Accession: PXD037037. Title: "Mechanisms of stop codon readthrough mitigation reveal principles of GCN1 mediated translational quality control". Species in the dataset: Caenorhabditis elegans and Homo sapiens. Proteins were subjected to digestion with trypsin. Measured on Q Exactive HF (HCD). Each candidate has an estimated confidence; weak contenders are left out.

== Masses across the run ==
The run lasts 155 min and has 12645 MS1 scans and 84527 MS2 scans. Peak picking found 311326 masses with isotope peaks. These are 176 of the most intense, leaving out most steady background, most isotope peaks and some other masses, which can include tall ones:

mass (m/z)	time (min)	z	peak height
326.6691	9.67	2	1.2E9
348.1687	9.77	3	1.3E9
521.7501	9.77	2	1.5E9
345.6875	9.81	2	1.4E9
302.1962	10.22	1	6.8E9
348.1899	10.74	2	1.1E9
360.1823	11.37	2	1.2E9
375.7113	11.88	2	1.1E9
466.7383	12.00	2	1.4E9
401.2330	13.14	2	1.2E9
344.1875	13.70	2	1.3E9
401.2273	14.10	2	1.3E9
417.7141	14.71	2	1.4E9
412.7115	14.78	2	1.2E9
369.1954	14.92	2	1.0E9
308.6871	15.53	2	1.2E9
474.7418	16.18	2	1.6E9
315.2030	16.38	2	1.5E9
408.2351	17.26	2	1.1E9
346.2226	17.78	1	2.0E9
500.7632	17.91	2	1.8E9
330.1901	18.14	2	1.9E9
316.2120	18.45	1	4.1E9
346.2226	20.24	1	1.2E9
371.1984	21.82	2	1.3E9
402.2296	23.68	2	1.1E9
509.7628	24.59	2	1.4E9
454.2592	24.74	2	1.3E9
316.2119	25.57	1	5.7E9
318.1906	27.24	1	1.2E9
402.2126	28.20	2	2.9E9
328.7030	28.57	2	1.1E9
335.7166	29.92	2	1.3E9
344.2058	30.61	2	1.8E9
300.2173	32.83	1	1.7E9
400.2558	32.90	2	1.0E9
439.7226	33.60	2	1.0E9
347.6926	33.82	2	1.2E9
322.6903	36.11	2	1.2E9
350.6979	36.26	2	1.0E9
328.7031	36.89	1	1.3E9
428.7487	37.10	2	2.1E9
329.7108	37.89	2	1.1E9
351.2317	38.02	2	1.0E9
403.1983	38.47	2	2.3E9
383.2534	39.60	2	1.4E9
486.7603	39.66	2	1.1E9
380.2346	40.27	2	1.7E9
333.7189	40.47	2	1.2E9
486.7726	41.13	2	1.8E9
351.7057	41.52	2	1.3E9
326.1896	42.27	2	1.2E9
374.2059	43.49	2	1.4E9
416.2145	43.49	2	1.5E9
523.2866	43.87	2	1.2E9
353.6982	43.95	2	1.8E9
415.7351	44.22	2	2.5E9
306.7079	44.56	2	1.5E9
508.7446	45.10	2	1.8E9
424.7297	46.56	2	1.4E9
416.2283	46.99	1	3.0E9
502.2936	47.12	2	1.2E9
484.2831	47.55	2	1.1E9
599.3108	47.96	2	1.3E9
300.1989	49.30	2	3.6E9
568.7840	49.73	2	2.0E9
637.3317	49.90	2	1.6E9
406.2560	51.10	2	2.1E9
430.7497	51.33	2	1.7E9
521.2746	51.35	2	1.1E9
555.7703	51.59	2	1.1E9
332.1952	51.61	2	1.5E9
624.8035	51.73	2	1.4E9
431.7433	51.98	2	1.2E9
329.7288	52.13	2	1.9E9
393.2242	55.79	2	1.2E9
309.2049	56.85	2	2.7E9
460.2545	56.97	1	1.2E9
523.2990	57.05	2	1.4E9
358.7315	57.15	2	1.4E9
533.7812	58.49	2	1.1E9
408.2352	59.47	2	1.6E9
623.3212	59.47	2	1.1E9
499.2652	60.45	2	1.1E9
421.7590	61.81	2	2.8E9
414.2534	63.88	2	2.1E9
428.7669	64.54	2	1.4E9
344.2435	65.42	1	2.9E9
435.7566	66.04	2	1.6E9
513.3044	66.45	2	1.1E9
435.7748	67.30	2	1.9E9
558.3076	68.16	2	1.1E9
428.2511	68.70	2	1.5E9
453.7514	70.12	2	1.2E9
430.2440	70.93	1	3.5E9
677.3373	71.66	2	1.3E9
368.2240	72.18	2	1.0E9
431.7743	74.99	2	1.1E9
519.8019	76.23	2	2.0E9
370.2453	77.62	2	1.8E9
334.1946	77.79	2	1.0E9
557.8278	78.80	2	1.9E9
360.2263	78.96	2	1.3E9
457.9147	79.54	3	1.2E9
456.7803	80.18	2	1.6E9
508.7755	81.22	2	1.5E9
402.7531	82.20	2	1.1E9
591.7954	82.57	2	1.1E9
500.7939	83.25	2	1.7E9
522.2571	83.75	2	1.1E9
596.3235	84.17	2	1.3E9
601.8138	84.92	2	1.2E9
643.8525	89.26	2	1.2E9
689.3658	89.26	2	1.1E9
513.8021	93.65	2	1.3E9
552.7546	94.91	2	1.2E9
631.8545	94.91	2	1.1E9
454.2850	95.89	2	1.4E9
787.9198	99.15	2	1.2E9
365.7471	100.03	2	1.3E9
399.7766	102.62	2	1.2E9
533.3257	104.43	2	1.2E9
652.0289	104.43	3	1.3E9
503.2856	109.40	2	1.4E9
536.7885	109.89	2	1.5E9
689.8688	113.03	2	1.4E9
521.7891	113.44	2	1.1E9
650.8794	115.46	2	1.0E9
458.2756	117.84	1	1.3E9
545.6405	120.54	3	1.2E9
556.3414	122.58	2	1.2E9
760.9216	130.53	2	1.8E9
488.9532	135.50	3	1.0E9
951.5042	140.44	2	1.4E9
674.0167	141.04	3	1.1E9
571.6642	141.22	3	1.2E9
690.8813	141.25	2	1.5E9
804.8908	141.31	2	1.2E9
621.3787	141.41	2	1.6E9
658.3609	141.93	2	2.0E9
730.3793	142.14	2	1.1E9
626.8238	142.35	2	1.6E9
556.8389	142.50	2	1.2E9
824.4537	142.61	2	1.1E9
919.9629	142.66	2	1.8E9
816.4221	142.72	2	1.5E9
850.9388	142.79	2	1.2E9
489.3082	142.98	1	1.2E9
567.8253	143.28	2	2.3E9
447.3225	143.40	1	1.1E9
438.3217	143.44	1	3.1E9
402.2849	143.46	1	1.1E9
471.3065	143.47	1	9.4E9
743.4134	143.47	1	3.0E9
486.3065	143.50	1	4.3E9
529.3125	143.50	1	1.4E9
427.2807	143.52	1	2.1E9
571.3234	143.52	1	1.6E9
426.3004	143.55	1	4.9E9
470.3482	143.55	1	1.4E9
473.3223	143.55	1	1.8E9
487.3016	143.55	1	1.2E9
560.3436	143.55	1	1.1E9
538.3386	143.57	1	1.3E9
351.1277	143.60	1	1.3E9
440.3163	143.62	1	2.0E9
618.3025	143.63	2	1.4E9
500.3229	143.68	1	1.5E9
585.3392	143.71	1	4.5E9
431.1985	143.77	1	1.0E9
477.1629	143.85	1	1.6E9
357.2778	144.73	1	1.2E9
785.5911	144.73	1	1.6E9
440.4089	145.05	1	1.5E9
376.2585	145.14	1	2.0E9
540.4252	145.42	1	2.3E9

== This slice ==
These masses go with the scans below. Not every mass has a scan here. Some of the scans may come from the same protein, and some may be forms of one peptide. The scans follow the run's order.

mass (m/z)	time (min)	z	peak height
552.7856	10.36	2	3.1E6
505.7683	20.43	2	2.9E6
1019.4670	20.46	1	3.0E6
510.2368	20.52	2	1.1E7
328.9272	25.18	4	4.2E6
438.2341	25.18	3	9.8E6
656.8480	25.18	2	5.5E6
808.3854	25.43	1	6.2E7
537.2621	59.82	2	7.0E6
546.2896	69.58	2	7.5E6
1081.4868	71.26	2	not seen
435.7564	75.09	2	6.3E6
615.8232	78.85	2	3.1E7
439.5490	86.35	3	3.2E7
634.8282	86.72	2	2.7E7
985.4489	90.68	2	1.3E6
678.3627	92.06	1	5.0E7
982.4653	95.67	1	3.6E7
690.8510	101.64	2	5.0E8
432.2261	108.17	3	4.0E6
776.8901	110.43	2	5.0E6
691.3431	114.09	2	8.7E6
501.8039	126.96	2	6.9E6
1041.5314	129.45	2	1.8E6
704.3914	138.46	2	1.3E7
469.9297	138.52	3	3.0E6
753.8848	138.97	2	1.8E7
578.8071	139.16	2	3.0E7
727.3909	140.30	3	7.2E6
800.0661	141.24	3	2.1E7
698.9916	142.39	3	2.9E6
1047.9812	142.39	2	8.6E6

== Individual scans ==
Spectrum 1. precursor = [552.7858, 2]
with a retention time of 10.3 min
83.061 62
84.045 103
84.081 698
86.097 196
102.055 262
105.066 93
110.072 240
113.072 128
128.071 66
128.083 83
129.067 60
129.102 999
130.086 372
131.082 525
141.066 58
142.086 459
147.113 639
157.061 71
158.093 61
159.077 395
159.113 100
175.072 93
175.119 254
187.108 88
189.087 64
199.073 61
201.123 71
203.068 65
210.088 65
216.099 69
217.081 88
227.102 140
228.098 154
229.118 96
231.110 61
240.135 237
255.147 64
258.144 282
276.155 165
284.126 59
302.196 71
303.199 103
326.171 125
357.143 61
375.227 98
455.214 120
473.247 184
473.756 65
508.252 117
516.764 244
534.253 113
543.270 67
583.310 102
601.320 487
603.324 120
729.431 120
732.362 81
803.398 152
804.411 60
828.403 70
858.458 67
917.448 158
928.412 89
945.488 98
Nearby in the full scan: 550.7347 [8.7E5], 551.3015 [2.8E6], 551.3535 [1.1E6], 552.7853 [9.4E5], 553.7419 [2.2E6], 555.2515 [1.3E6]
Annotated peaks: y1+ at 147.113 | y2+ at 276.155 | y3+ at 375.227 | y5+ at 601.320 | y7+ at 858.458 | y8+ at 945.488 | y8++ at 473.247 | y9++ at 516.764 | b2+ at 159.077 | b8+ at 828.403 | y1-H2O+ at 129.102 | y1-NH3+ at 130.086 | y2-H2O+ at 258.144 | y5-H2O+ at 583.310 | y9-NH3++ at 508.252 | b2-H2O+ at 141.066 | b3-H2O+ at 228.098 | b4-H2O+ at 357.143 | a2+ at 131.082 | int. PEV at 326.171 | int. PEVE at 455.214 | imm E-H2O at 84.045 | imm K-NH3 at 84.081 | imm E at 102.055
ID: ASSEKPEVEK selected as M+1 - confident

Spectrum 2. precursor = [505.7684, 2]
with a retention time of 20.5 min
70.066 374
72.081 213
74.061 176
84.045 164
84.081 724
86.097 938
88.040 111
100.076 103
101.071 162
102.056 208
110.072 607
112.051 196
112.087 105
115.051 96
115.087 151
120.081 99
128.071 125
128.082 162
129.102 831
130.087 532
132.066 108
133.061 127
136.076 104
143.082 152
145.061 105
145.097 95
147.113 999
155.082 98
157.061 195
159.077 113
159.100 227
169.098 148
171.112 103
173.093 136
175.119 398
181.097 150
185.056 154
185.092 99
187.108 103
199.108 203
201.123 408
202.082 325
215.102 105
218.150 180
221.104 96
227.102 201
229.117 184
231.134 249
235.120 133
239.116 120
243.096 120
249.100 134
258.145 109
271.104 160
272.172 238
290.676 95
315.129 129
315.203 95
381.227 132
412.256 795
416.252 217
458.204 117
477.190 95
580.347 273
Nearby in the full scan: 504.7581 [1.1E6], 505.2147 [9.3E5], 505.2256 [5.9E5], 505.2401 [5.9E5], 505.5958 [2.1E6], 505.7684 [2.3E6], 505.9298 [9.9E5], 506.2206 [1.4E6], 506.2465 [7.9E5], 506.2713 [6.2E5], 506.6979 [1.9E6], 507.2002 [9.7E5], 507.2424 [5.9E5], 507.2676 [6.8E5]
Annotated peaks: y1+ at 147.113 | y2+ at 218.150 | y3+ at 315.203 | y4+ at 412.256 | y6+ at 580.347 | y6++ at 290.676 | b2+ at 202.082 | y1-H2O+ at 129.102 | y1-NH3+ at 130.087 | y2-NH3+ at 201.123 | b2-NH3+ at 185.056 | b3-H2O+ at 271.104 | imm P at 70.066 | imm K-NH3 at 84.081
ID: SNSAAPAPPAK - confident

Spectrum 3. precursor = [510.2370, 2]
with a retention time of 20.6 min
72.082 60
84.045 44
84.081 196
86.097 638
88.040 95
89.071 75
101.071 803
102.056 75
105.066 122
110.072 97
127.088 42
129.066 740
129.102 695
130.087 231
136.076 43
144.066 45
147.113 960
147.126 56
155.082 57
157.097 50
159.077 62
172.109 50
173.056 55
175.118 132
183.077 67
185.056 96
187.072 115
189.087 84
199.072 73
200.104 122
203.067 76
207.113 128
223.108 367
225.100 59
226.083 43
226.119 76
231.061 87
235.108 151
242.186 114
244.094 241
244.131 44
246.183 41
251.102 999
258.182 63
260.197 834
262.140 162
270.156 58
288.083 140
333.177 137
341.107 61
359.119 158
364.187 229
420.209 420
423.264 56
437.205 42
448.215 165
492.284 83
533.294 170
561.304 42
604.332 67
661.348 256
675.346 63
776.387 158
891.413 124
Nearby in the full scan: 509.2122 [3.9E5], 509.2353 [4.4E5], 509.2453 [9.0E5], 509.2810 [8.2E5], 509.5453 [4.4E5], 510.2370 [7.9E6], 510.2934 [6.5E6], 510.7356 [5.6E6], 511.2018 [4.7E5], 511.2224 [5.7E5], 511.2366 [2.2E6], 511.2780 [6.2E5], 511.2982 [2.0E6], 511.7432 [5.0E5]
Annotated peaks: y1+ at 147.113 | y2+ at 262.140 | y3+ at 333.177 | y4+ at 420.209 | y5+ at 533.294 | y6+ at 604.332 | y7+ at 661.348 | y8+ at 776.387 | y9+ at 891.413 | b2+ at 129.066 | b3+ at 244.094 | b4+ at 359.119 | y1-H2O+ at 129.102 | y1-NH3+ at 130.087 | y2-H2O+ at 244.131 | y9-H2O++ at 437.205 | b3-H2O+ at 226.083 | b4-H2O+ at 341.107 | a2+ at 101.071 | int. SA at 159.077 | int. DG at 173.056 | int. AD at 187.072 | int. DD-CO at 203.067 | int. DD at 231.061 | int. DDG at 288.083 | imm K-NH3 at 84.081 | imm L/I at 86.097 | imm D at 88.040
ID: GADDGAISADK - confident

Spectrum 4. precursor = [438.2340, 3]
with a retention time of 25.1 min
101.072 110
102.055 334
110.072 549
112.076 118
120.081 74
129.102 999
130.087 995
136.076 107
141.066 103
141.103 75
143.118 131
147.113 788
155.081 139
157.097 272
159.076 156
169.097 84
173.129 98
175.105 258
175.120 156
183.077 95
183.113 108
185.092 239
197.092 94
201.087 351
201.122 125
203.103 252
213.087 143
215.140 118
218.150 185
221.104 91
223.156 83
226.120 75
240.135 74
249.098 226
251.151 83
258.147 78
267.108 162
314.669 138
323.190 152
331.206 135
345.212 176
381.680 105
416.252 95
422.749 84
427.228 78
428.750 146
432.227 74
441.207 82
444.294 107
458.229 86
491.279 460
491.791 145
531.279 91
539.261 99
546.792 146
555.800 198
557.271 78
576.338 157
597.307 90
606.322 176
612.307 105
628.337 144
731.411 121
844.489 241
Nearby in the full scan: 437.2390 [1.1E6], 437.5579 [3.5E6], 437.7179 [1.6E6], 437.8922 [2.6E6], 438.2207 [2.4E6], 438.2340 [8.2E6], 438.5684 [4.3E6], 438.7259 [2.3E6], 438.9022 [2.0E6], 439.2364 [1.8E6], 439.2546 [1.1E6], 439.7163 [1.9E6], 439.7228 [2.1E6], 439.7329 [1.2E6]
Annotated peaks: y1+ at 147.113 | y2+ at 218.150 | y6+ at 731.411 | y7+ at 844.489 | y7++ at 422.749 | y8++ at 491.279 | y9++ at 555.800 | y10++ at 606.322 | b2+ at 203.103 | y1-H2O+ at 129.102 | y1-NH3+ at 130.087 | y2-NH3+ at 201.122 | y9-H2O++ at 546.792 | b2-H2O+ at 185.092 | prec-H2O+++ at 432.227 | int. HL-CO at 223.156 | int. EH-H2O at 249.098 | int. HL at 251.151 | int. EH at 267.108 | imm E at 102.055 | imm H at 110.072
ID: TTEHLDRELAK - confident

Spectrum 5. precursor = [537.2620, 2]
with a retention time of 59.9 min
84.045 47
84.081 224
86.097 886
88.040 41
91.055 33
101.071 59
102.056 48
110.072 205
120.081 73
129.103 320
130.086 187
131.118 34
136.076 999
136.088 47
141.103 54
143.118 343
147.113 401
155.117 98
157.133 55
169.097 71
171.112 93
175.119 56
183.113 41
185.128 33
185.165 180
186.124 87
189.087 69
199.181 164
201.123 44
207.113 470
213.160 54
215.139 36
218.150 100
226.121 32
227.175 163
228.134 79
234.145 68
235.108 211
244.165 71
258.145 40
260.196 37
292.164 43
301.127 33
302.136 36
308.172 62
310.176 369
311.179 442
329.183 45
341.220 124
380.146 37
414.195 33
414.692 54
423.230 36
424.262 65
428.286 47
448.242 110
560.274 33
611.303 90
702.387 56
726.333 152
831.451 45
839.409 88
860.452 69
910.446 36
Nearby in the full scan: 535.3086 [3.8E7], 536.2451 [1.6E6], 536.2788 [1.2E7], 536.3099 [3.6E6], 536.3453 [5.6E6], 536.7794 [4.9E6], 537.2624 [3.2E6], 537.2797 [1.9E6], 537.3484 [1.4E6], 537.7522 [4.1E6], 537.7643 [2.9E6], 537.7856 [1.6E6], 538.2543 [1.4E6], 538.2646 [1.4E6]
Annotated peaks: y1+ at 147.113 | y2+ at 218.150 | y4+ at 448.242 | y5+ at 611.303 | y6+ at 726.333 | y7+ at 839.409 | y8+ at 910.446 | b2+ at 235.108 | y1-H2O+ at 129.103 | y1-NH3+ at 130.086 | y2-NH3+ at 201.123 | y3-H2O+ at 329.183 | a2+ at 207.113 | int. AL-CO at 157.133 | int. AL at 185.128 | int. TEA at 302.136 | int. N[Deamidated]YT at 380.146 | imm E-H2O at 84.045 | imm K-NH3 at 84.081 | imm L/I at 86.097 | imm E at 102.056 | imm Y at 136.076
ID: YALN[Deamidated]YTEAK - confident

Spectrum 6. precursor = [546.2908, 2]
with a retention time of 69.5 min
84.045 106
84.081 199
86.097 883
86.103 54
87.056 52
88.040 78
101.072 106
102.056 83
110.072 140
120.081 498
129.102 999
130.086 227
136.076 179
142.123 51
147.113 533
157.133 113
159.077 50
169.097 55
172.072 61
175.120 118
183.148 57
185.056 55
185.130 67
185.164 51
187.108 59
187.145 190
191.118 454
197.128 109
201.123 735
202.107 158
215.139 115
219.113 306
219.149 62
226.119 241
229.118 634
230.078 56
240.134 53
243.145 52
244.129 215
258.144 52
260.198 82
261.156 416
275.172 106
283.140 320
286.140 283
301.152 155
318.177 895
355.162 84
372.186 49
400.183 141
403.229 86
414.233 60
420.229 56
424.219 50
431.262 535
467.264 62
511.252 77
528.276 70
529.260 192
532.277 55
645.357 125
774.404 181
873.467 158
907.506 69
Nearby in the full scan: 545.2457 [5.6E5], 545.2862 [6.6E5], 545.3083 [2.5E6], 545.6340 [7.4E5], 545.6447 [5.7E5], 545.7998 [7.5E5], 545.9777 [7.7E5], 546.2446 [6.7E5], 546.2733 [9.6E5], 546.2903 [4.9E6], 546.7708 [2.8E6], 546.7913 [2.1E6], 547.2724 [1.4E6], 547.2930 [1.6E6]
Annotated peaks: y1+ at 147.113 | y3+ at 275.172 | y4+ at 403.229 | y5+ at 532.277 | y6+ at 645.357 | y7+ at 774.404 | y8+ at 873.467 | b2+ at 219.113 | b3+ at 318.177 | y1-H2O+ at 129.102 | y1-NH3+ at 130.086 | y2-NH3+ at 201.123 | y3-NH3+ at 258.144 | a2+ at 191.118 | int. VE at 229.118 | imm E-H2O at 84.045 | imm K-NH3 at 84.081 | imm L/I at 86.097 | imm Q at 101.072 | imm E at 102.056 | imm F at 120.081
ID: AFVELEQGAK - confident

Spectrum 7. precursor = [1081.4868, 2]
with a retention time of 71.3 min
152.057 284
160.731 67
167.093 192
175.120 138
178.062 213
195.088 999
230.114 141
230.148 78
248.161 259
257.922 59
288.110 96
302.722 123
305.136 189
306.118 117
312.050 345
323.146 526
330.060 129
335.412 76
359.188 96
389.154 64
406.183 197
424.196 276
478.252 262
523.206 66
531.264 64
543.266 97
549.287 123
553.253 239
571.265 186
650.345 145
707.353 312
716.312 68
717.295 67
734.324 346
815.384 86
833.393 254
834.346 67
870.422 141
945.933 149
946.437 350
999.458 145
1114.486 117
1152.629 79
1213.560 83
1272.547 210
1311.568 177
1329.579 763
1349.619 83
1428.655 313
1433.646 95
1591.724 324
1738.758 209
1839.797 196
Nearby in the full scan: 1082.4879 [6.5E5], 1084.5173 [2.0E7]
Annotated peaks: y2+ at 248.161 | y4+ at 478.252 | y5+ at 549.287 | y6+ at 650.345 | y7+ at 707.353 | y8+ at 870.422 | y9+ at 999.458 | y10+ at 1114.486 | y12+ at 1272.547 | y13+ at 1329.579 | y14+ at 1428.655 | y15+ at 1591.724 | y16+ at 1738.758 | y17+ at 1839.797 | b2+ at 195.088 | b3+ at 323.146 | b4+ at 424.196 | b5+ at 571.265 | b6+ at 734.324 | b7+ at 833.393 | y2-H2O+ at 230.148 | y3-H2O+ at 359.188 | y13-H2O+ at 1311.568 | b3-H2O+ at 305.136 | b3-NH3+ at 306.118 | b4-H2O+ at 406.183 | b5-H2O+ at 553.253 | b6-H2O+ at 716.312 | b6-NH3+ at 717.295 | b7-H2O+ at 815.384 | b16-NH3++ at 834.346 | a2+ at 167.093 | a5+ at 543.266 | int. QT at 230.114
ID: GHQTFYVGGTDEYGTATETK - confident

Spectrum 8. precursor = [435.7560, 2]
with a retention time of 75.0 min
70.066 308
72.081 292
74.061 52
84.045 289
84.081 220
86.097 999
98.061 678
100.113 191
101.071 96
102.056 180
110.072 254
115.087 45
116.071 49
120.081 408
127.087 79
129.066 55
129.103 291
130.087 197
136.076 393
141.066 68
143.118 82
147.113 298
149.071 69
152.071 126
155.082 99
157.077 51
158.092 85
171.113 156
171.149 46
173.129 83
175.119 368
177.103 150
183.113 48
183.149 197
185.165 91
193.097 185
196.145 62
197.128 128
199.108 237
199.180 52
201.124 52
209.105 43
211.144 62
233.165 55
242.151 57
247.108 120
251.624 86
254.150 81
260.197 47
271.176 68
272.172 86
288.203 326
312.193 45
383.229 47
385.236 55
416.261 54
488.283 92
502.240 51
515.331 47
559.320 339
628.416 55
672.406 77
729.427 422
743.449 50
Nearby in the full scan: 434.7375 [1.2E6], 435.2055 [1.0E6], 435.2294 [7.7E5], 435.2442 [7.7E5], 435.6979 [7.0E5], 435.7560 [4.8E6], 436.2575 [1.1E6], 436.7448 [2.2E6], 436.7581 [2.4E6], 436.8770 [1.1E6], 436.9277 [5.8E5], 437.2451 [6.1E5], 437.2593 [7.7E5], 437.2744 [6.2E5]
Annotated peaks: none made
ID: unidentified

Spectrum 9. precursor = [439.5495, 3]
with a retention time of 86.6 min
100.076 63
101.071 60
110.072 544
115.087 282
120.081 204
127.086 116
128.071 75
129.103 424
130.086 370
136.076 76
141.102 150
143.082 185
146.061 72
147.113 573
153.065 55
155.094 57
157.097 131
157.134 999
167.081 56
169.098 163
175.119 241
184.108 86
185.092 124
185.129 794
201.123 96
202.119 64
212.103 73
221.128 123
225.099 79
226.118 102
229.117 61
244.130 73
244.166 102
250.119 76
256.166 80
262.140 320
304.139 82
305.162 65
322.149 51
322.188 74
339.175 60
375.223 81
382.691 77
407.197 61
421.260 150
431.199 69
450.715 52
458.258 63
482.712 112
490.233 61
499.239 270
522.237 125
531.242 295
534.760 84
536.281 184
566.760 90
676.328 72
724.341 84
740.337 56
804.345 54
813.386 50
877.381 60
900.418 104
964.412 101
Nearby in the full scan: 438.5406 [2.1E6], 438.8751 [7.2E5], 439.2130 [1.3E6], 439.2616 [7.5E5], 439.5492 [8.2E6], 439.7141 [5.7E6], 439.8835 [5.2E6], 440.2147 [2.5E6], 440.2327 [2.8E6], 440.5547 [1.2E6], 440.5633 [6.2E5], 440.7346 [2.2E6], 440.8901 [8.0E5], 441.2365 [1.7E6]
Annotated peaks: y1+ at 147.113 | y2+ at 262.140 | y3+ at 375.223 | y5+ at 740.337 | y6+ at 877.381 | y7+ at 964.412 | y7++ at 482.712 | y8++ at 531.242 | y9++ at 566.760 | b2+ at 185.129 | b3+ at 256.166 | y1-H2O+ at 129.103 | y1-NH3+ at 130.086 | y2-H2O+ at 244.130 | y4-CH4SO+ at 458.258 | y5-CH4SO+ at 676.328 | y6-CH4SO+ at 813.386 | y7-CH4SO+ at 900.418 | y7-CH4SO++ at 450.715 | y8-CH4SO++ at 499.239 | y8-H2O++ at 522.237 | y9-CH4SO++ at 534.760 | a2+ at 157.134 | int. AA-CO at 115.087 | int. AP-CO at 141.102 | int. AA at 143.082 | int. PS-CO at 157.097 | int. PS-H2O at 167.081 | int. AP at 169.098 | int. PS at 185.092 | int. LD-CO at 201.123 | int. SH at 225.099 | int. LD at 229.117 | int. PSH-H2O at 304.139 | int. PSH at 322.149 | imm H at 110.072
ID: LAAPSHW[Dioxidation]M[Oxidation]LDK - likely; else LAAPSH[Oxidation]W[Dioxidation]MLDK - unlikely
Same sequence; the site is what is uncertain.

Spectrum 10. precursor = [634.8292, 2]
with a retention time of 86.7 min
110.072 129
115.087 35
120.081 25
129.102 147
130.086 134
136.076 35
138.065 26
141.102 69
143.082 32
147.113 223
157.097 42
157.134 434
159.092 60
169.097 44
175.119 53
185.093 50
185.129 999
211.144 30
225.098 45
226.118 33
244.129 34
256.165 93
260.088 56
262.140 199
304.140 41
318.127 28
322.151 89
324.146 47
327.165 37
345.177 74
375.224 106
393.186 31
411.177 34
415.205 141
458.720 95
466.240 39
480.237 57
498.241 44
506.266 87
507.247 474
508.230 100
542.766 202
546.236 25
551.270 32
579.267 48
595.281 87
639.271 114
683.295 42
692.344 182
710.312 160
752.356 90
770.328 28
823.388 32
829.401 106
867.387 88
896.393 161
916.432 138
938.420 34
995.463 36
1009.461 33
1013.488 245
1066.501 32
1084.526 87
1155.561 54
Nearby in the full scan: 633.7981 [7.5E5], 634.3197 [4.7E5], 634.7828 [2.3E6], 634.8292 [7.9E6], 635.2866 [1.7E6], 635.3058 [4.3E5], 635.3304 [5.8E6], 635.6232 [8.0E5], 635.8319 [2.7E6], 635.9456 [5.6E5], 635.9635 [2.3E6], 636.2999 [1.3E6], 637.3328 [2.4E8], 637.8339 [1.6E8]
Annotated peaks: y1+ at 147.113 | y2+ at 262.140 | y3+ at 375.224 | y4+ at 506.266 | y5+ at 692.344 | y6+ at 829.401 | y6++ at 415.205 | y7+ at 916.432 | y7++ at 458.720 | y8+ at 1013.488 | y8++ at 507.247 | y9+ at 1084.526 | y9++ at 542.766 | y10+ at 1155.561 | b2+ at 185.129 | b3+ at 256.165 | y1-H2O+ at 129.102 | y1-NH3+ at 130.086 | y2-H2O+ at 244.129 | y8-H2O++ at 498.241 | a2+ at 157.134 | int. AA-CO at 115.087 | int. AP-CO at 141.102 | int. AA at 143.082 | int. PS-CO at 157.097 | int. AP at 169.097 | int. PS at 185.093 | int. SH at 225.098 | int. PSH-H2O at 304.140 | int. WM at 318.127 | int. PSH at 322.151 | int. HW at 324.146 | int. AAPS at 327.165 | int. APSH at 393.186 | int. SHW at 411.177 | int. PSHW at 508.230 | int. WMLD at 546.236 | int. PSHWM at 639.271 | int. PSHWML at 752.356 | imm H at 110.072 | imm W at 159.092
ID: LAAPSHWMLDK - confident

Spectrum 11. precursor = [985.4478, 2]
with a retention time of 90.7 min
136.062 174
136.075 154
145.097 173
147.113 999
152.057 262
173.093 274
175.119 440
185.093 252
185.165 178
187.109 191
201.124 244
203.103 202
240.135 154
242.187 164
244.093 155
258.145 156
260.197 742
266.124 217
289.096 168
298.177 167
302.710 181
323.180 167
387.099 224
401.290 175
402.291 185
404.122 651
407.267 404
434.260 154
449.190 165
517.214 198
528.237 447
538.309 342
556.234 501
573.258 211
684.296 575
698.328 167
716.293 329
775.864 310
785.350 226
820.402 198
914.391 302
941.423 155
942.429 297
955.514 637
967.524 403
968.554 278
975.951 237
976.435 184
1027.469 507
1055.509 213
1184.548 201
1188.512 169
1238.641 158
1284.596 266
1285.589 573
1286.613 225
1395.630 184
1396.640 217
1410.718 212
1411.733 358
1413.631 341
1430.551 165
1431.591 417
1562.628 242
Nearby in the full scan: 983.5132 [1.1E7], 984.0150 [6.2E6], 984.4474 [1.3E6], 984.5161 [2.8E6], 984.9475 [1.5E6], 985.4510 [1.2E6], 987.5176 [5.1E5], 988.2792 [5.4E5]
Annotated peaks: y1+ at 147.113 | y2+ at 260.197 | y3+ at 407.267 | y4+ at 538.309 | y7+ at 942.429 | y8+ at 1055.509 | y9+ at 1184.548 | y10+ at 1285.589 | y11+ at 1413.631 | y12++ at 775.864 | b2+ at 203.103 | b5+ at 556.234 | b6+ at 684.296 | b7+ at 785.350 | b8+ at 914.391 | b9+ at 1027.469 | b12+ at 1431.591 | b12++ at 716.293 | b13+ at 1562.628 | y2-H2O+ at 242.187 | y11-H2O+ at 1395.630 | y11-NH3+ at 1396.640 | y11-H2O++ at 698.328 | b2-H2O+ at 185.093 | b8-NH3++ at 449.190 | prec-H2O++ at 975.951 | prec-NH3++ at 976.435 | int. HQ at 266.124
ID: TTTDHQTEIC[Carbamidomethyl]Q[Deamidated]DMFLK selected as M+1 - probable

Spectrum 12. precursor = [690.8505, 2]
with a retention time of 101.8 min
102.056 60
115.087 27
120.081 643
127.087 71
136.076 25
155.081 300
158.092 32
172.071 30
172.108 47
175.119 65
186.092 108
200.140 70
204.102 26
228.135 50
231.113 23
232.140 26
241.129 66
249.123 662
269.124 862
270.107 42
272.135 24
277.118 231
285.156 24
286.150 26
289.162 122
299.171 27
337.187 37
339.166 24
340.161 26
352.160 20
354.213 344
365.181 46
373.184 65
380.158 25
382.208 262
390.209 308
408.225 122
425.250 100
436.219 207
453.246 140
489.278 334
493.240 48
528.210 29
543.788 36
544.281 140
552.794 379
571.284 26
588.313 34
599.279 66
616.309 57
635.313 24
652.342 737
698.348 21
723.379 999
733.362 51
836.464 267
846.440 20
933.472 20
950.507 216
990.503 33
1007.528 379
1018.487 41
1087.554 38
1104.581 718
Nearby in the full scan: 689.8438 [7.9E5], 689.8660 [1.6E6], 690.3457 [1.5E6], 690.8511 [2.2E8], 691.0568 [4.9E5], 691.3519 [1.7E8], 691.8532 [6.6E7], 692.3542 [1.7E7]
Annotated peaks: y1+ at 175.119 | y2+ at 232.140 | y3+ at 289.162 | y4+ at 390.209 | y5+ at 489.278 | y6+ at 652.342 | y7+ at 723.379 | y8+ at 836.464 | y9+ at 950.507 | y10+ at 1007.528 | y11+ at 1104.581 | y11++ at 552.794 | b2+ at 277.118 | y1-NH3+ at 158.092 | y3-NH3+ at 272.135 | y4-NH3+ at 373.184 | y6-NH3+ at 635.313 | y9-NH3+ at 933.472 | y10-NH3+ at 990.503 | y11-NH3+ at 1087.554 | y11-H2O++ at 543.788 | y11-NH3++ at 544.281 | b5-NH3+ at 528.210 | a2+ at 249.123 | int. PG-CO at 127.087 | int. PG at 155.081 | int. GN at 172.071 | int. NL-CO at 200.140 | int. NL at 228.135 | int. PGN at 269.124 | int. GNL at 285.156 | int. NLA at 299.171 | int. PGNL at 382.208 | int. PGNLA at 453.246 | int. PGNLAY at 616.309 | imm E at 102.056 | imm F at 120.081 | imm Y at 136.076
ID: FEPGNLAYVTGGR - confident

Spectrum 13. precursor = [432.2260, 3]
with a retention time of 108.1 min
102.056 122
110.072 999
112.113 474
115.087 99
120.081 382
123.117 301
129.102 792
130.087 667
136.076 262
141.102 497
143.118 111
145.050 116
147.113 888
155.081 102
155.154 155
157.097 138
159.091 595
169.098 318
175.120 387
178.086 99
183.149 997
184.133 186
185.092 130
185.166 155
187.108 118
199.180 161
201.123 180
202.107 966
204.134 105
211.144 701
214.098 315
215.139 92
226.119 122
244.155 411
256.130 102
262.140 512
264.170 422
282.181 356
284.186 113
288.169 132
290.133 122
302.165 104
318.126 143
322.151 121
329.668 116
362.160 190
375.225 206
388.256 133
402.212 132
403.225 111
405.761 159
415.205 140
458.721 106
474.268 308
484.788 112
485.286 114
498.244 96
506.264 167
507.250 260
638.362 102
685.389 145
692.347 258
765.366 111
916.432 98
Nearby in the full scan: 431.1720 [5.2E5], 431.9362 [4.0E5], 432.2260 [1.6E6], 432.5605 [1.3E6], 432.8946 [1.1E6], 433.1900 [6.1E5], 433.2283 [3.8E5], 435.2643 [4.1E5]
Relative to scan 10, the neutral mass is about 26.01 Da heavier. Recurring here: that scan's y2+, y3+, y4+, y5+, y6++, y7+, y7++ and y8++. Moved by the same mass: that scan's b2+ to 211.144, b3+ to 282.181.
Annotated peaks: y1+ at 147.113 | y2+ at 262.140 | y3+ at 375.225 | y4+ at 506.264 | y5+ at 692.347 | y6++ at 415.205 | y7+ at 916.432 | y7++ at 458.721 | y8++ at 507.250 | b2+ at 211.144 | b3+ at 282.181 | b6++ at 302.165 | y1-H2O+ at 129.102 | y1-NH3+ at 130.087 | y8-H2O++ at 498.244 | b3-H2O+ at 264.170 | a1+ at 112.113 | a2+ at 183.149 | int. AP-CO at 141.102 | int. PS-CO at 157.097 | int. AP at 169.098 | int. PS at 185.092 | int. APS at 256.130 | int. WM-CO at 290.133 | int. WM at 318.126 | int. PSH at 322.151 | imm H at 110.072 | imm W at 159.091
ID: [Delta:H(2)C(2)]-LAAPSHWMLDK - probable

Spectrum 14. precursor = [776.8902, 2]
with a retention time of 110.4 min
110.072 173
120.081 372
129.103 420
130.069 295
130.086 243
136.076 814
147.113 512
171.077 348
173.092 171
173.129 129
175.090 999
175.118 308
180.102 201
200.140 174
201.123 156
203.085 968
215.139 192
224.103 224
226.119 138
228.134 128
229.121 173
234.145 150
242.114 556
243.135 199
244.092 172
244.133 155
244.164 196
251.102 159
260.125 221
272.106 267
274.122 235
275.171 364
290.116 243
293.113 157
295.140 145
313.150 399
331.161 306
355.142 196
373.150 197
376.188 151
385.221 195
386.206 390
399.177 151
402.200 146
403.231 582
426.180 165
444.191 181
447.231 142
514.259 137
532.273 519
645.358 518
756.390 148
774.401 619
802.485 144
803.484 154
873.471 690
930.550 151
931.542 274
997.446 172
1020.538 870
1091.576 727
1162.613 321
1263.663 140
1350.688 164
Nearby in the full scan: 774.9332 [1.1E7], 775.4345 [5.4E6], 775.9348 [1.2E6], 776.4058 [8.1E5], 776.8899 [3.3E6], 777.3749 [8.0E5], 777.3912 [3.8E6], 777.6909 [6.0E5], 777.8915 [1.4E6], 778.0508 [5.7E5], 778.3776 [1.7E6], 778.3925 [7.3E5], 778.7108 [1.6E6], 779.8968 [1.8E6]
Compared with scan 6, the neutral mass is about 461.20 Da heavier. Shared peaks include scan 6's y1+, y3+, y4+, y5+, y6+, y7+ and y8+.
Annotated peaks: y1+ at 147.113 | y3+ at 275.171 | y4+ at 403.231 | y5+ at 532.273 | y6+ at 645.358 | y7+ at 774.401 | y8+ at 873.471 | y9+ at 1020.538 | y10+ at 1091.576 | y11+ at 1162.613 | y12+ at 1263.663 | y13+ at 1350.688 | b2+ at 203.085 | b3+ at 290.116 | y1-H2O+ at 129.103 | y1-NH3+ at 130.086 | y2-H2O+ at 200.140 | y2-NH3+ at 201.123 | y4-H2O+ at 385.221 | y4-NH3+ at 386.206 | y5-H2O+ at 514.259 | y7-H2O+ at 756.390 | b3-H2O+ at 272.106 | b5-H2O+ at 444.191 | a2+ at 175.090 | int. TA at 173.092 | int. EL-CO at 215.139 | int. VE at 229.121 | int. AST-H2O at 242.114 | int. EL at 243.135 | int. AST at 260.125 | int. ASTA at 331.161 | int. FVE at 376.188 | imm F at 120.081
ID: MASTAAFVELEQGAK - confident

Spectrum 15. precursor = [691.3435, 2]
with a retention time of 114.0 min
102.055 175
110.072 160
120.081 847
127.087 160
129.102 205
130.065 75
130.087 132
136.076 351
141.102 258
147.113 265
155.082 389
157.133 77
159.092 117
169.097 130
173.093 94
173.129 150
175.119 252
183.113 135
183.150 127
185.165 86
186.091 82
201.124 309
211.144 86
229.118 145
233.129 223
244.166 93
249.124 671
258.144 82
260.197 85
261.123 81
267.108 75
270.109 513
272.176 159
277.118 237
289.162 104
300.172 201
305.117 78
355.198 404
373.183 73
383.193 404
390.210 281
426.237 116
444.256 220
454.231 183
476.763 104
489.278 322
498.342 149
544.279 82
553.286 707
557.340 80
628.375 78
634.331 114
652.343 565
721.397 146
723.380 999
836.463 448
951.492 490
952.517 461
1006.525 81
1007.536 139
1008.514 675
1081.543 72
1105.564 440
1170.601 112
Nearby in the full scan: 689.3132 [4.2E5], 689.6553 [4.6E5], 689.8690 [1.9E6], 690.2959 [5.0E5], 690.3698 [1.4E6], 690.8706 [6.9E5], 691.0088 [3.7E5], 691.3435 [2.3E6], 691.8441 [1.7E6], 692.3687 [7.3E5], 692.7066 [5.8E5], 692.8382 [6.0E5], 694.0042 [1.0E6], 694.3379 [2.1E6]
Against scan 12, this peptide measures about 0.99 Da heavier. Shared peaks include that scan's b2+, y1+, y3+, y4+, y5+, y6+, y7+ and y8+. Shifted by that mass, divided by the ion's charge: that scan's y9+ to 951.492, y10+ to 1008.514, y11+ to 1105.564, y11++ to 553.286.
Annotated peaks: y1+ at 175.119 | y3+ at 289.162 | y4+ at 390.210 | y5+ at 489.278 | y6+ at 652.343 | y7+ at 723.380 | y8+ at 836.463 | y9+ at 951.492 | y10+ at 1008.514 | y11+ at 1105.564 | y11++ at 553.286 | b2+ at 277.118 | y4-NH3+ at 373.183 | y6-H2O+ at 634.331 | y11-H2O++ at 544.279 | a2+ at 249.124 | int. PG-CO at 127.087 | int. PG at 155.082 | int. VT-CO at 173.129 | int. VT-H2O at 183.113 | int. VT at 201.124 | int. N[Deamidated]L at 229.118 | int. VTG at 258.144 | int. PGN[Deamidated] at 270.109 | int. PGN[Deamidated]L at 383.193 | int. PGN[Deamidated]LA at 454.231 | imm E at 102.055 | imm F at 120.081 | imm Y at 136.076
ID: FEPGN[Deamidated]LAYVTGGR - confident

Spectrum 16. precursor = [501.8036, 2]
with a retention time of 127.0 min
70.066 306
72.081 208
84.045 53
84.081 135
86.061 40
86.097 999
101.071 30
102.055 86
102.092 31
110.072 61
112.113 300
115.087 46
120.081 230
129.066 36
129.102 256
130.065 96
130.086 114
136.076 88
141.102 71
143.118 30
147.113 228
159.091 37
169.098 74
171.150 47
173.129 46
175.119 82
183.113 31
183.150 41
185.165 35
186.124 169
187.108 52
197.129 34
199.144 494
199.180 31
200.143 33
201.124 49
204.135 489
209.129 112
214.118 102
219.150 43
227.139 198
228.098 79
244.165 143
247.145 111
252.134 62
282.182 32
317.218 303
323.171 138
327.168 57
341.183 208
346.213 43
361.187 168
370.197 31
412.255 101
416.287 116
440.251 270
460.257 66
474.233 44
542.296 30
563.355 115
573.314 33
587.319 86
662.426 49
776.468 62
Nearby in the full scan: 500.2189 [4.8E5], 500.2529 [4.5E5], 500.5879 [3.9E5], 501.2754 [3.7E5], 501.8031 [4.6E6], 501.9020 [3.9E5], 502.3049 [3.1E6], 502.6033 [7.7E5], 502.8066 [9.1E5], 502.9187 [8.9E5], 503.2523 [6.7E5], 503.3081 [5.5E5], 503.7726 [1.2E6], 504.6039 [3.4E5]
Annotated peaks: y1+ at 147.113 | y2+ at 204.135 | y3+ at 317.218 | y4+ at 416.287 | y5+ at 563.355 | y5++ at 282.182 | y6+ at 662.426 | y7+ at 776.468 | b2+ at 227.139 | b3+ at 341.183 | b4+ at 440.251 | b5+ at 587.319 | y1-H2O+ at 129.102 | y1-NH3+ at 130.086 | y2-H2O+ at 186.124 | y2-NH3+ at 187.108 | b2-H2O+ at 209.129 | b3-H2O+ at 323.171 | a1+ at 112.113 | a2+ at 199.144 | a4+ at 412.255 | int. NV at 214.118 | int. VF-CO at 219.150 | int. VF at 247.145 | int. VFV at 346.213 | int. NVF at 361.187 | int. NVFV at 460.257 | imm V at 72.081 | imm K-NH3 at 84.081 | imm L/I at 86.097 | imm F at 120.081
ID: [Delta:H(2)C(2)]-ISNVFVIGK - probable

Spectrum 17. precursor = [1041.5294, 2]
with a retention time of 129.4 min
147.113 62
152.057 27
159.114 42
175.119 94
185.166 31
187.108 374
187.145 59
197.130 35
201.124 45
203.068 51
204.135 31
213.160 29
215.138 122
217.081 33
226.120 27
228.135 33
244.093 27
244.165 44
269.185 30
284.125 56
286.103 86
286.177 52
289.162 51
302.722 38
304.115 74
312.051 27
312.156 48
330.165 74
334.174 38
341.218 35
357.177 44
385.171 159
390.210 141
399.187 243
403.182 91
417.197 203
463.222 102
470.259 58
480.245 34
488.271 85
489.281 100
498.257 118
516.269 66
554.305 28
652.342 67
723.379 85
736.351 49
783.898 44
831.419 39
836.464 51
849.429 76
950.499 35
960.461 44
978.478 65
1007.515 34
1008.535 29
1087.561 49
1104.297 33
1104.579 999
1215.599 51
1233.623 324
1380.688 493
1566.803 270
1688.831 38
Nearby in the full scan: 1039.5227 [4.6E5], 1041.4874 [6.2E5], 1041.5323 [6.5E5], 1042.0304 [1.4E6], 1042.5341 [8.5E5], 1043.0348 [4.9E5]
Against scan 12, the neutral mass is about 701.36 Da heavier. Recurring here: that scan's y4+, y5+, y6+, y7+, y8+, y9+, y10+ and y11+. Shifted by that mass: scan 12's b2+ to 978.478 (b8+ here).
Annotated peaks: y1+ at 175.119 | y3+ at 289.162 | y4+ at 390.210 | y5+ at 489.281 | y6+ at 652.342 | y7+ at 723.379 | y8+ at 836.464 | y9+ at 950.499 | y10+ at 1007.515 | y11+ at 1104.579 | y12+ at 1233.623 | y13+ at 1380.688 | y14+ at 1566.803 | y14++ at 783.898 | b2+ at 215.138 | b3+ at 330.165 | b4+ at 417.197 | b5+ at 516.269 | b7+ at 849.429 | b8+ at 978.478 | y11-NH3+ at 1087.561 | y12-H2O+ at 1215.599 | b2-H2O+ at 197.130 | b3-H2O+ at 312.156 | b4-H2O+ at 399.187 | b5-H2O+ at 498.257 | b7-H2O+ at 831.419 | b8-H2O+ at 960.461 | a2+ at 187.145 | a5+ at 488.271 | int. SV-CO at 159.114 | int. SV at 187.108 | int. VT at 201.124 | int. DS at 203.068 | int. TD at 217.081 | int. NL at 228.135 | int. EPG at 284.125 | int. TDS-H2O at 286.103 | int. VK[Carboxymethyl] at 286.177 | int. TDS at 304.115 | int. K[Carboxymethyl]F at 334.174 | int. TDSV at 403.182 | int. K[Carboxymethyl]FE at 463.222
ID: ITDSVK[Carboxymethyl]FEPGNLAYVTGGR - likely

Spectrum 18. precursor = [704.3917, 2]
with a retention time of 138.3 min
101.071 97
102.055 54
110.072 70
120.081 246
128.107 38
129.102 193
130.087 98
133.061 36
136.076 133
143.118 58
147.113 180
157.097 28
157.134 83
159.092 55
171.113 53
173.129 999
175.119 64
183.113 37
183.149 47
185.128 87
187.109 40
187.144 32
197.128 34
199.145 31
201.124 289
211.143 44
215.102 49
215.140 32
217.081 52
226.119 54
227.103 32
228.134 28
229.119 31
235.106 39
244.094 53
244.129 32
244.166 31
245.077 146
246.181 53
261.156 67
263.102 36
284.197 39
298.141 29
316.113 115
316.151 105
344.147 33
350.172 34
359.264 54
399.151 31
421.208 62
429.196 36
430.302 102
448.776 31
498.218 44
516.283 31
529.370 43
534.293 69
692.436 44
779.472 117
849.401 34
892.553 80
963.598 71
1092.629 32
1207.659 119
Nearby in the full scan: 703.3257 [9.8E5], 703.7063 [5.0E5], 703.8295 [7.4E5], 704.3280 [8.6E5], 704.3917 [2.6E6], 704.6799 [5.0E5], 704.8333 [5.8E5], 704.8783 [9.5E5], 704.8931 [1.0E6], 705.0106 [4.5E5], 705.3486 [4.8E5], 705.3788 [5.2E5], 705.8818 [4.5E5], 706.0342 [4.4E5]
Annotated peaks: y1+ at 147.113 | y2+ at 246.181 | y3+ at 359.264 | y4+ at 430.302 | y5+ at 529.370 | y6+ at 692.436 | y7+ at 779.472 | y8+ at 892.553 | y9+ at 963.598 | y10+ at 1092.629 | y11+ at 1207.659 | b2+ at 201.124 | b3+ at 316.151 | y1-H2O+ at 129.102 | y1-NH3+ at 130.087 | b2-H2O+ at 183.113 | b3-H2O+ at 298.141 | b5-H2O+ at 498.218 | a2+ at 173.129 | int. VA-CO at 143.118 | int. AL-CO at 157.134 | int. VA at 171.113 | int. AL at 185.128 | int. VD-CO at 187.109 | int. VD at 215.102 | int. DE-CO at 217.081 | int. DE at 245.077 | int. VAL at 284.197 | int. DEA at 316.113 | int. VDE at 344.147 | int. SYV at 350.172 | int. SYVA at 421.208 | int. DEAL at 429.196 | imm E at 102.055 | imm Y at 136.076
ID: TVDEALSYVALVK - confident

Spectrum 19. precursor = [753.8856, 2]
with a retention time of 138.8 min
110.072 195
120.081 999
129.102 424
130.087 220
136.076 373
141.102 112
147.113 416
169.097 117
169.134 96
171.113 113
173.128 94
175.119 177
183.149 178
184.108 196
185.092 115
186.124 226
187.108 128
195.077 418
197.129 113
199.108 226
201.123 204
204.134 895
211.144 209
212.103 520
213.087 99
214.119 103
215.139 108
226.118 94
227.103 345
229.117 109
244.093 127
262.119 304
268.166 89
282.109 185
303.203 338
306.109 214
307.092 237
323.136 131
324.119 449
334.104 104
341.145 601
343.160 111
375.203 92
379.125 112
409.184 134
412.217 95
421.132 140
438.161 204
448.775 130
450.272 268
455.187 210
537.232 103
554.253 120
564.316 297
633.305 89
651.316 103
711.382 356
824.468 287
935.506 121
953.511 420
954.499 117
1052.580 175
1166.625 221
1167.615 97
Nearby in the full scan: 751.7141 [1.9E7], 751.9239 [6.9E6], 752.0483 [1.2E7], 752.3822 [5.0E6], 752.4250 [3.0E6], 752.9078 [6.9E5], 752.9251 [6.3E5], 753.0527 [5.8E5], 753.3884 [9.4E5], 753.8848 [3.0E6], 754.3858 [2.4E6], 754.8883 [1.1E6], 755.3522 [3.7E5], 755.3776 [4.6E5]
Annotated peaks: y1+ at 147.113 | y2+ at 204.134 | y3+ at 303.203 | y4+ at 450.272 | y5+ at 564.316 | y6+ at 711.382 | y7+ at 824.468 | y8+ at 953.511 | y9+ at 1052.580 | y10+ at 1166.625 | b2+ at 212.103 | b3+ at 341.145 | b4+ at 455.187 | b5+ at 554.253 | y1-H2O+ at 129.102 | y1-NH3+ at 130.087 | y2-H2O+ at 186.124 | y2-NH3+ at 187.108 | y8-H2O+ at 935.506 | b2-NH3+ at 195.077 | b3-H2O+ at 323.136 | b3-NH3+ at 324.119 | b4-NH3+ at 438.161 | b5-NH3+ at 537.232 | a2+ at 184.108 | int. PE-CO at 199.108 | int. VE-CO at 201.123 | int. NV at 214.119 | int. PE at 227.103 | int. VE at 229.117 | int. EN at 244.093 | int. FN at 262.119 | int. ENV at 343.160 | int. LFN at 375.203 | imm F at 120.081
ID: NPENVELFNFVGK - confident

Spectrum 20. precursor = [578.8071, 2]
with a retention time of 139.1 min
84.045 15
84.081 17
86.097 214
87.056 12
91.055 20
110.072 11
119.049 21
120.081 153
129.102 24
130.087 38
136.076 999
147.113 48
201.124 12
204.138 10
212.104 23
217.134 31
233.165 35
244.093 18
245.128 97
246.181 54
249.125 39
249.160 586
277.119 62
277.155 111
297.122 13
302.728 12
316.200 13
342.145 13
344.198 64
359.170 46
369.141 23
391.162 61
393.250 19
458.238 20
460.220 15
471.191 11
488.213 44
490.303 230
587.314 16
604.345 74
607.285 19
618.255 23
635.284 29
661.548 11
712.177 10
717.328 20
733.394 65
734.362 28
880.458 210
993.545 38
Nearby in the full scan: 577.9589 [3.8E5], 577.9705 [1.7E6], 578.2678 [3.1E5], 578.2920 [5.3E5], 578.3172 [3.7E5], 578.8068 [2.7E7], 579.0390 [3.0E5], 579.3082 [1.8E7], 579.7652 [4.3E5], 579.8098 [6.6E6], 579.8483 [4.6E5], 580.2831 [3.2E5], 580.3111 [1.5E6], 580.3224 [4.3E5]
Annotated peaks: y1+ at 147.113 | y2+ at 246.181 | y3+ at 393.250 | y4+ at 490.303 | y5+ at 604.345 | y6+ at 733.394 | y7+ at 880.458 | y8+ at 993.545 | b2+ at 277.155 | y1-H2O+ at 129.102 | y1-NH3+ at 130.087 | y5-NH3+ at 587.314 | a2+ at 249.160 | int. NP at 212.104 | int. PF-CO at 217.134 | int. EN at 244.093 | int. PF at 245.128 | int. FE-CO at 249.125 | int. FE at 277.119 | int. PFV at 344.198 | int. NPF at 359.170 | int. FEN at 391.162 | int. NPFV at 458.238 | int. FENP at 488.213 | imm E-H2O at 84.045 | imm K-NH3 at 84.081 | imm L/I at 86.097 | imm N at 87.056 | imm F at 120.081 | imm Y at 136.076
ID: YLFENPFVK - confident

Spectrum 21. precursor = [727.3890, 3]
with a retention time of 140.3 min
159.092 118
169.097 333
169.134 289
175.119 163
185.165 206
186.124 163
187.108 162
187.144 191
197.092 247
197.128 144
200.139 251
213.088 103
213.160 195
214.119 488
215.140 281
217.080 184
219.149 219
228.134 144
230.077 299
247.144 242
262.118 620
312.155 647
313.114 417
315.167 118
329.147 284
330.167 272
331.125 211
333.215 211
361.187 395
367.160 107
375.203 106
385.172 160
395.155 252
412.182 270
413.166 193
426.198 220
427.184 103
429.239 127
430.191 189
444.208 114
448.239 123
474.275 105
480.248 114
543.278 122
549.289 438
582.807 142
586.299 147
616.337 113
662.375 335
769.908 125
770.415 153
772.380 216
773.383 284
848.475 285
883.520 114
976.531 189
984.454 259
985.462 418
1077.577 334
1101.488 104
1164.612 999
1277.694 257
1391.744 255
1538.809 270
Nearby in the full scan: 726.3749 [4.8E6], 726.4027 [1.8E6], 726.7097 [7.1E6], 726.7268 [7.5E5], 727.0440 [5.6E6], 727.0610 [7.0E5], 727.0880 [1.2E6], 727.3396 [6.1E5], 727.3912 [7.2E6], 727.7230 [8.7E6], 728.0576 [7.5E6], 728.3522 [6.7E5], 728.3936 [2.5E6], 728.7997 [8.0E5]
Annotated peaks: y3+ at 333.215 | y4+ at 448.239 | y5+ at 549.289 | y6+ at 662.375 | y7+ at 848.475 | y8+ at 976.531 | y9+ at 1077.577 | y10+ at 1164.612 | y10++ at 582.807 | y11+ at 1277.694 | y12+ at 1391.744 | y13+ at 1538.809 | y13++ at 769.908 | b2+ at 214.119 | b3+ at 329.147 | b4+ at 430.191 | b5+ at 543.278 | b2-NH3+ at 197.092 | b4-H2O+ at 412.182 | b4-NH3+ at 413.166 | b7-NH3+ at 772.380 | a2+ at 186.124 | int. SV-H2O at 169.097 | int. IV-CO at 185.165 | int. SV at 187.108 | int. TI-CO at 187.144 | int. TI-H2O at 197.128 | int. NI-CO at 200.139 | int. IV at 213.160 | int. TI at 215.140 | int. DT at 217.080 | int. VF-CO at 219.149 | int. NI at 228.134 | int. ND at 230.077 | int. VF at 247.144 | int. FN at 262.118 | int. DTI-H2O at 312.155 | int. NDT-H2O at 313.114 | int. QK[Carboxymethyl] at 315.167 | int. DTI at 330.167 | int. NDT at 331.125 | int. VFN at 361.187 | int. FNI at 375.203 | int. NDTI at 444.208 | int. IVFN at 474.275 | y13++ isotope at 770.415
ID: VNDTIVFNISTQK[Carboxymethyl]ITDSVK - likely

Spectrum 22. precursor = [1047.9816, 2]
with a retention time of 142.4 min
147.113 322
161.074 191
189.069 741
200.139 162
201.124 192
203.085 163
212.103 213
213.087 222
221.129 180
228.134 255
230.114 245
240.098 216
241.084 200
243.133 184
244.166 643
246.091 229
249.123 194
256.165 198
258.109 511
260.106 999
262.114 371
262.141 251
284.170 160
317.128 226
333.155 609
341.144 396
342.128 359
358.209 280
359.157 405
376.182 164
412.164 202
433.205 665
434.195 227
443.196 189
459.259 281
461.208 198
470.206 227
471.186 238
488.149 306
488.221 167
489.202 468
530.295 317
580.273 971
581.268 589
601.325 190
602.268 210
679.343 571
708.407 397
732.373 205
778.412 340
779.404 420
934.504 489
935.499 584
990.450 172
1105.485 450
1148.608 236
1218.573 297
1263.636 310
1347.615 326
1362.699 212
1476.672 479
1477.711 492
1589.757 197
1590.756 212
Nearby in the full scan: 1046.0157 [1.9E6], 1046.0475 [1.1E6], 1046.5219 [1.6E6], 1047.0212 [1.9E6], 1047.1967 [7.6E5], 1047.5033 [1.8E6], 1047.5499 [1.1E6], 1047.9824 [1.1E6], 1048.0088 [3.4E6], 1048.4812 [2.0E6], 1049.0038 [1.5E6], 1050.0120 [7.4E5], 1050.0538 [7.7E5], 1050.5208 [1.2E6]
Annotated peaks: y1+ at 147.113 | y2+ at 244.166 | y3+ at 358.209 | y4+ at 459.259 | y5+ at 530.295 | y6+ at 601.325 | y7+ at 732.373 | y9+ at 990.450 | y11+ at 1218.573 | y12+ at 1347.615 | y13+ at 1476.672 | y14+ at 1589.757 | b2+ at 258.109 | b3+ at 359.157 | b2-H2O+ at 240.098 | b2-NH3+ at 241.084 | b3-H2O+ at 341.144 | b3-NH3+ at 342.128 | b4-H2O+ at 488.221 | b4-NH3+ at 489.202 | a2+ at 230.114 | y14+ isotope at 1590.756
ID: QETFLEEIDEEMAATNPK - confident
Likely also present: GMAMNLDVDNVGVVVFGNDK (2+), giving b2+ at 189.069 | b3+ at 260.106 | y2+ at 262.141 | y3+ at 376.182 | y4+ at 433.205 | y5+ at 580.273 | y6+ at 679.343 | y7+ at 778.412 | y9+ at 934.504

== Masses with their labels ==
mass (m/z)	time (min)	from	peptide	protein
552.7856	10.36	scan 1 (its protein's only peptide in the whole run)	ASSEKPEVEK selected as M+1	Uncharacterized protein (Q95XQ6) (rests on one peptide)
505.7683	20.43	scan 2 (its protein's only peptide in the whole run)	SNSAAPAPPAK	Uncharacterized protein (Q95XQ6) (rests on one peptide)
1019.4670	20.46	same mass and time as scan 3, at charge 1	GADDGAISADK	B0416.5
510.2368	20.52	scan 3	GADDGAISADK	B0416.5
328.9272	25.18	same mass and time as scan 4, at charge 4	TTEHLDRELAK	mars-1
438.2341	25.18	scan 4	TTEHLDRELAK	mars-1
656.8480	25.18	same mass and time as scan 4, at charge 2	TTEHLDRELAK	mars-1
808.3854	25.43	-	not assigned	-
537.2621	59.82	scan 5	YALN[Deamidated]YTEAK	rps-4
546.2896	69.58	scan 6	AFVELEQGAK	mars-1
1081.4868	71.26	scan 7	GHQTFYVGGTDEYGTATETK	mars-1
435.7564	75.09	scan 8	not assigned	-
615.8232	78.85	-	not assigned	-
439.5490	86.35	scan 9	LAAPSHW[Dioxidation]M[Oxidation]LDK (site uncertain)	rps-4
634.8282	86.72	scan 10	LAAPSHWMLDK	rps-4
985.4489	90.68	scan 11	TTTDHQTEIC[Carbamidomethyl]Q[Deamidated]DMFLK selected as M+1	mars-1
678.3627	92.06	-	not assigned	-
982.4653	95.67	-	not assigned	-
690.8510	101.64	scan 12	FEPGNLAYVTGGR	rps-4
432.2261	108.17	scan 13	[Delta:H(2)C(2)]-LAAPSHWMLDK	rps-4
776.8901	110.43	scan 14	MASTAAFVELEQGAK	mars-1
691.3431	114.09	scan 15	FEPGN[Deamidated]LAYVTGGR	rps-4
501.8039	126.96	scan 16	[Delta:H(2)C(2)]-ISNVFVIGK	rps-4
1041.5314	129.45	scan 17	ITDSVK[Carboxymethyl]FEPGNLAYVTGGR (uncertain)	rps-4, if the peptide is right
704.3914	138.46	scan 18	TVDEALSYVALVK	F09E5.3
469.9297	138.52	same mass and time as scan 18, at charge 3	TVDEALSYVALVK	F09E5.3
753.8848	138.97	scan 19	NPENVELFNFVGK	mars-1
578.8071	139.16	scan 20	YLFENPFVK	tnt-2
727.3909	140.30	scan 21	VNDTIVFNISTQK[Carboxymethyl]ITDSVK (uncertain)	rps-4, if the peptide is right
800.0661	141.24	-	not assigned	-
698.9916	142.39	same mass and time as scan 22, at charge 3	QETFLEEIDEEMAATNPK	coa-3
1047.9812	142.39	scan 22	QETFLEEIDEEMAATNPK	coa-3

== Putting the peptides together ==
- Scans 1 and 2: 2 peptides of Uncharacterized protein (CELE_Y39G10AR.16, Q95XQ6). These scans cover residues 78-88 and 132-141 of its 227 residues.
- Scans 4, 6, 7, 11, 14 and 19: 6 peptides of Methionine--tRNA ligase, cytoplasmic (mars-1, Q20970). These scans cover residues 73-92, 128-143, 232-242, 316-328 and 624-638 of its 917 residues.
- Scans 5, 9, 10, 12, 13, 15 and 16: 4 peptides of Small ribosomal subunit protein eS4 (rps-4, Q9N3X2). These scans cover residues 11-21, 53-61, 174-186 and 221-229 of its 259 residues. Scans 17 and 21 may belong here too.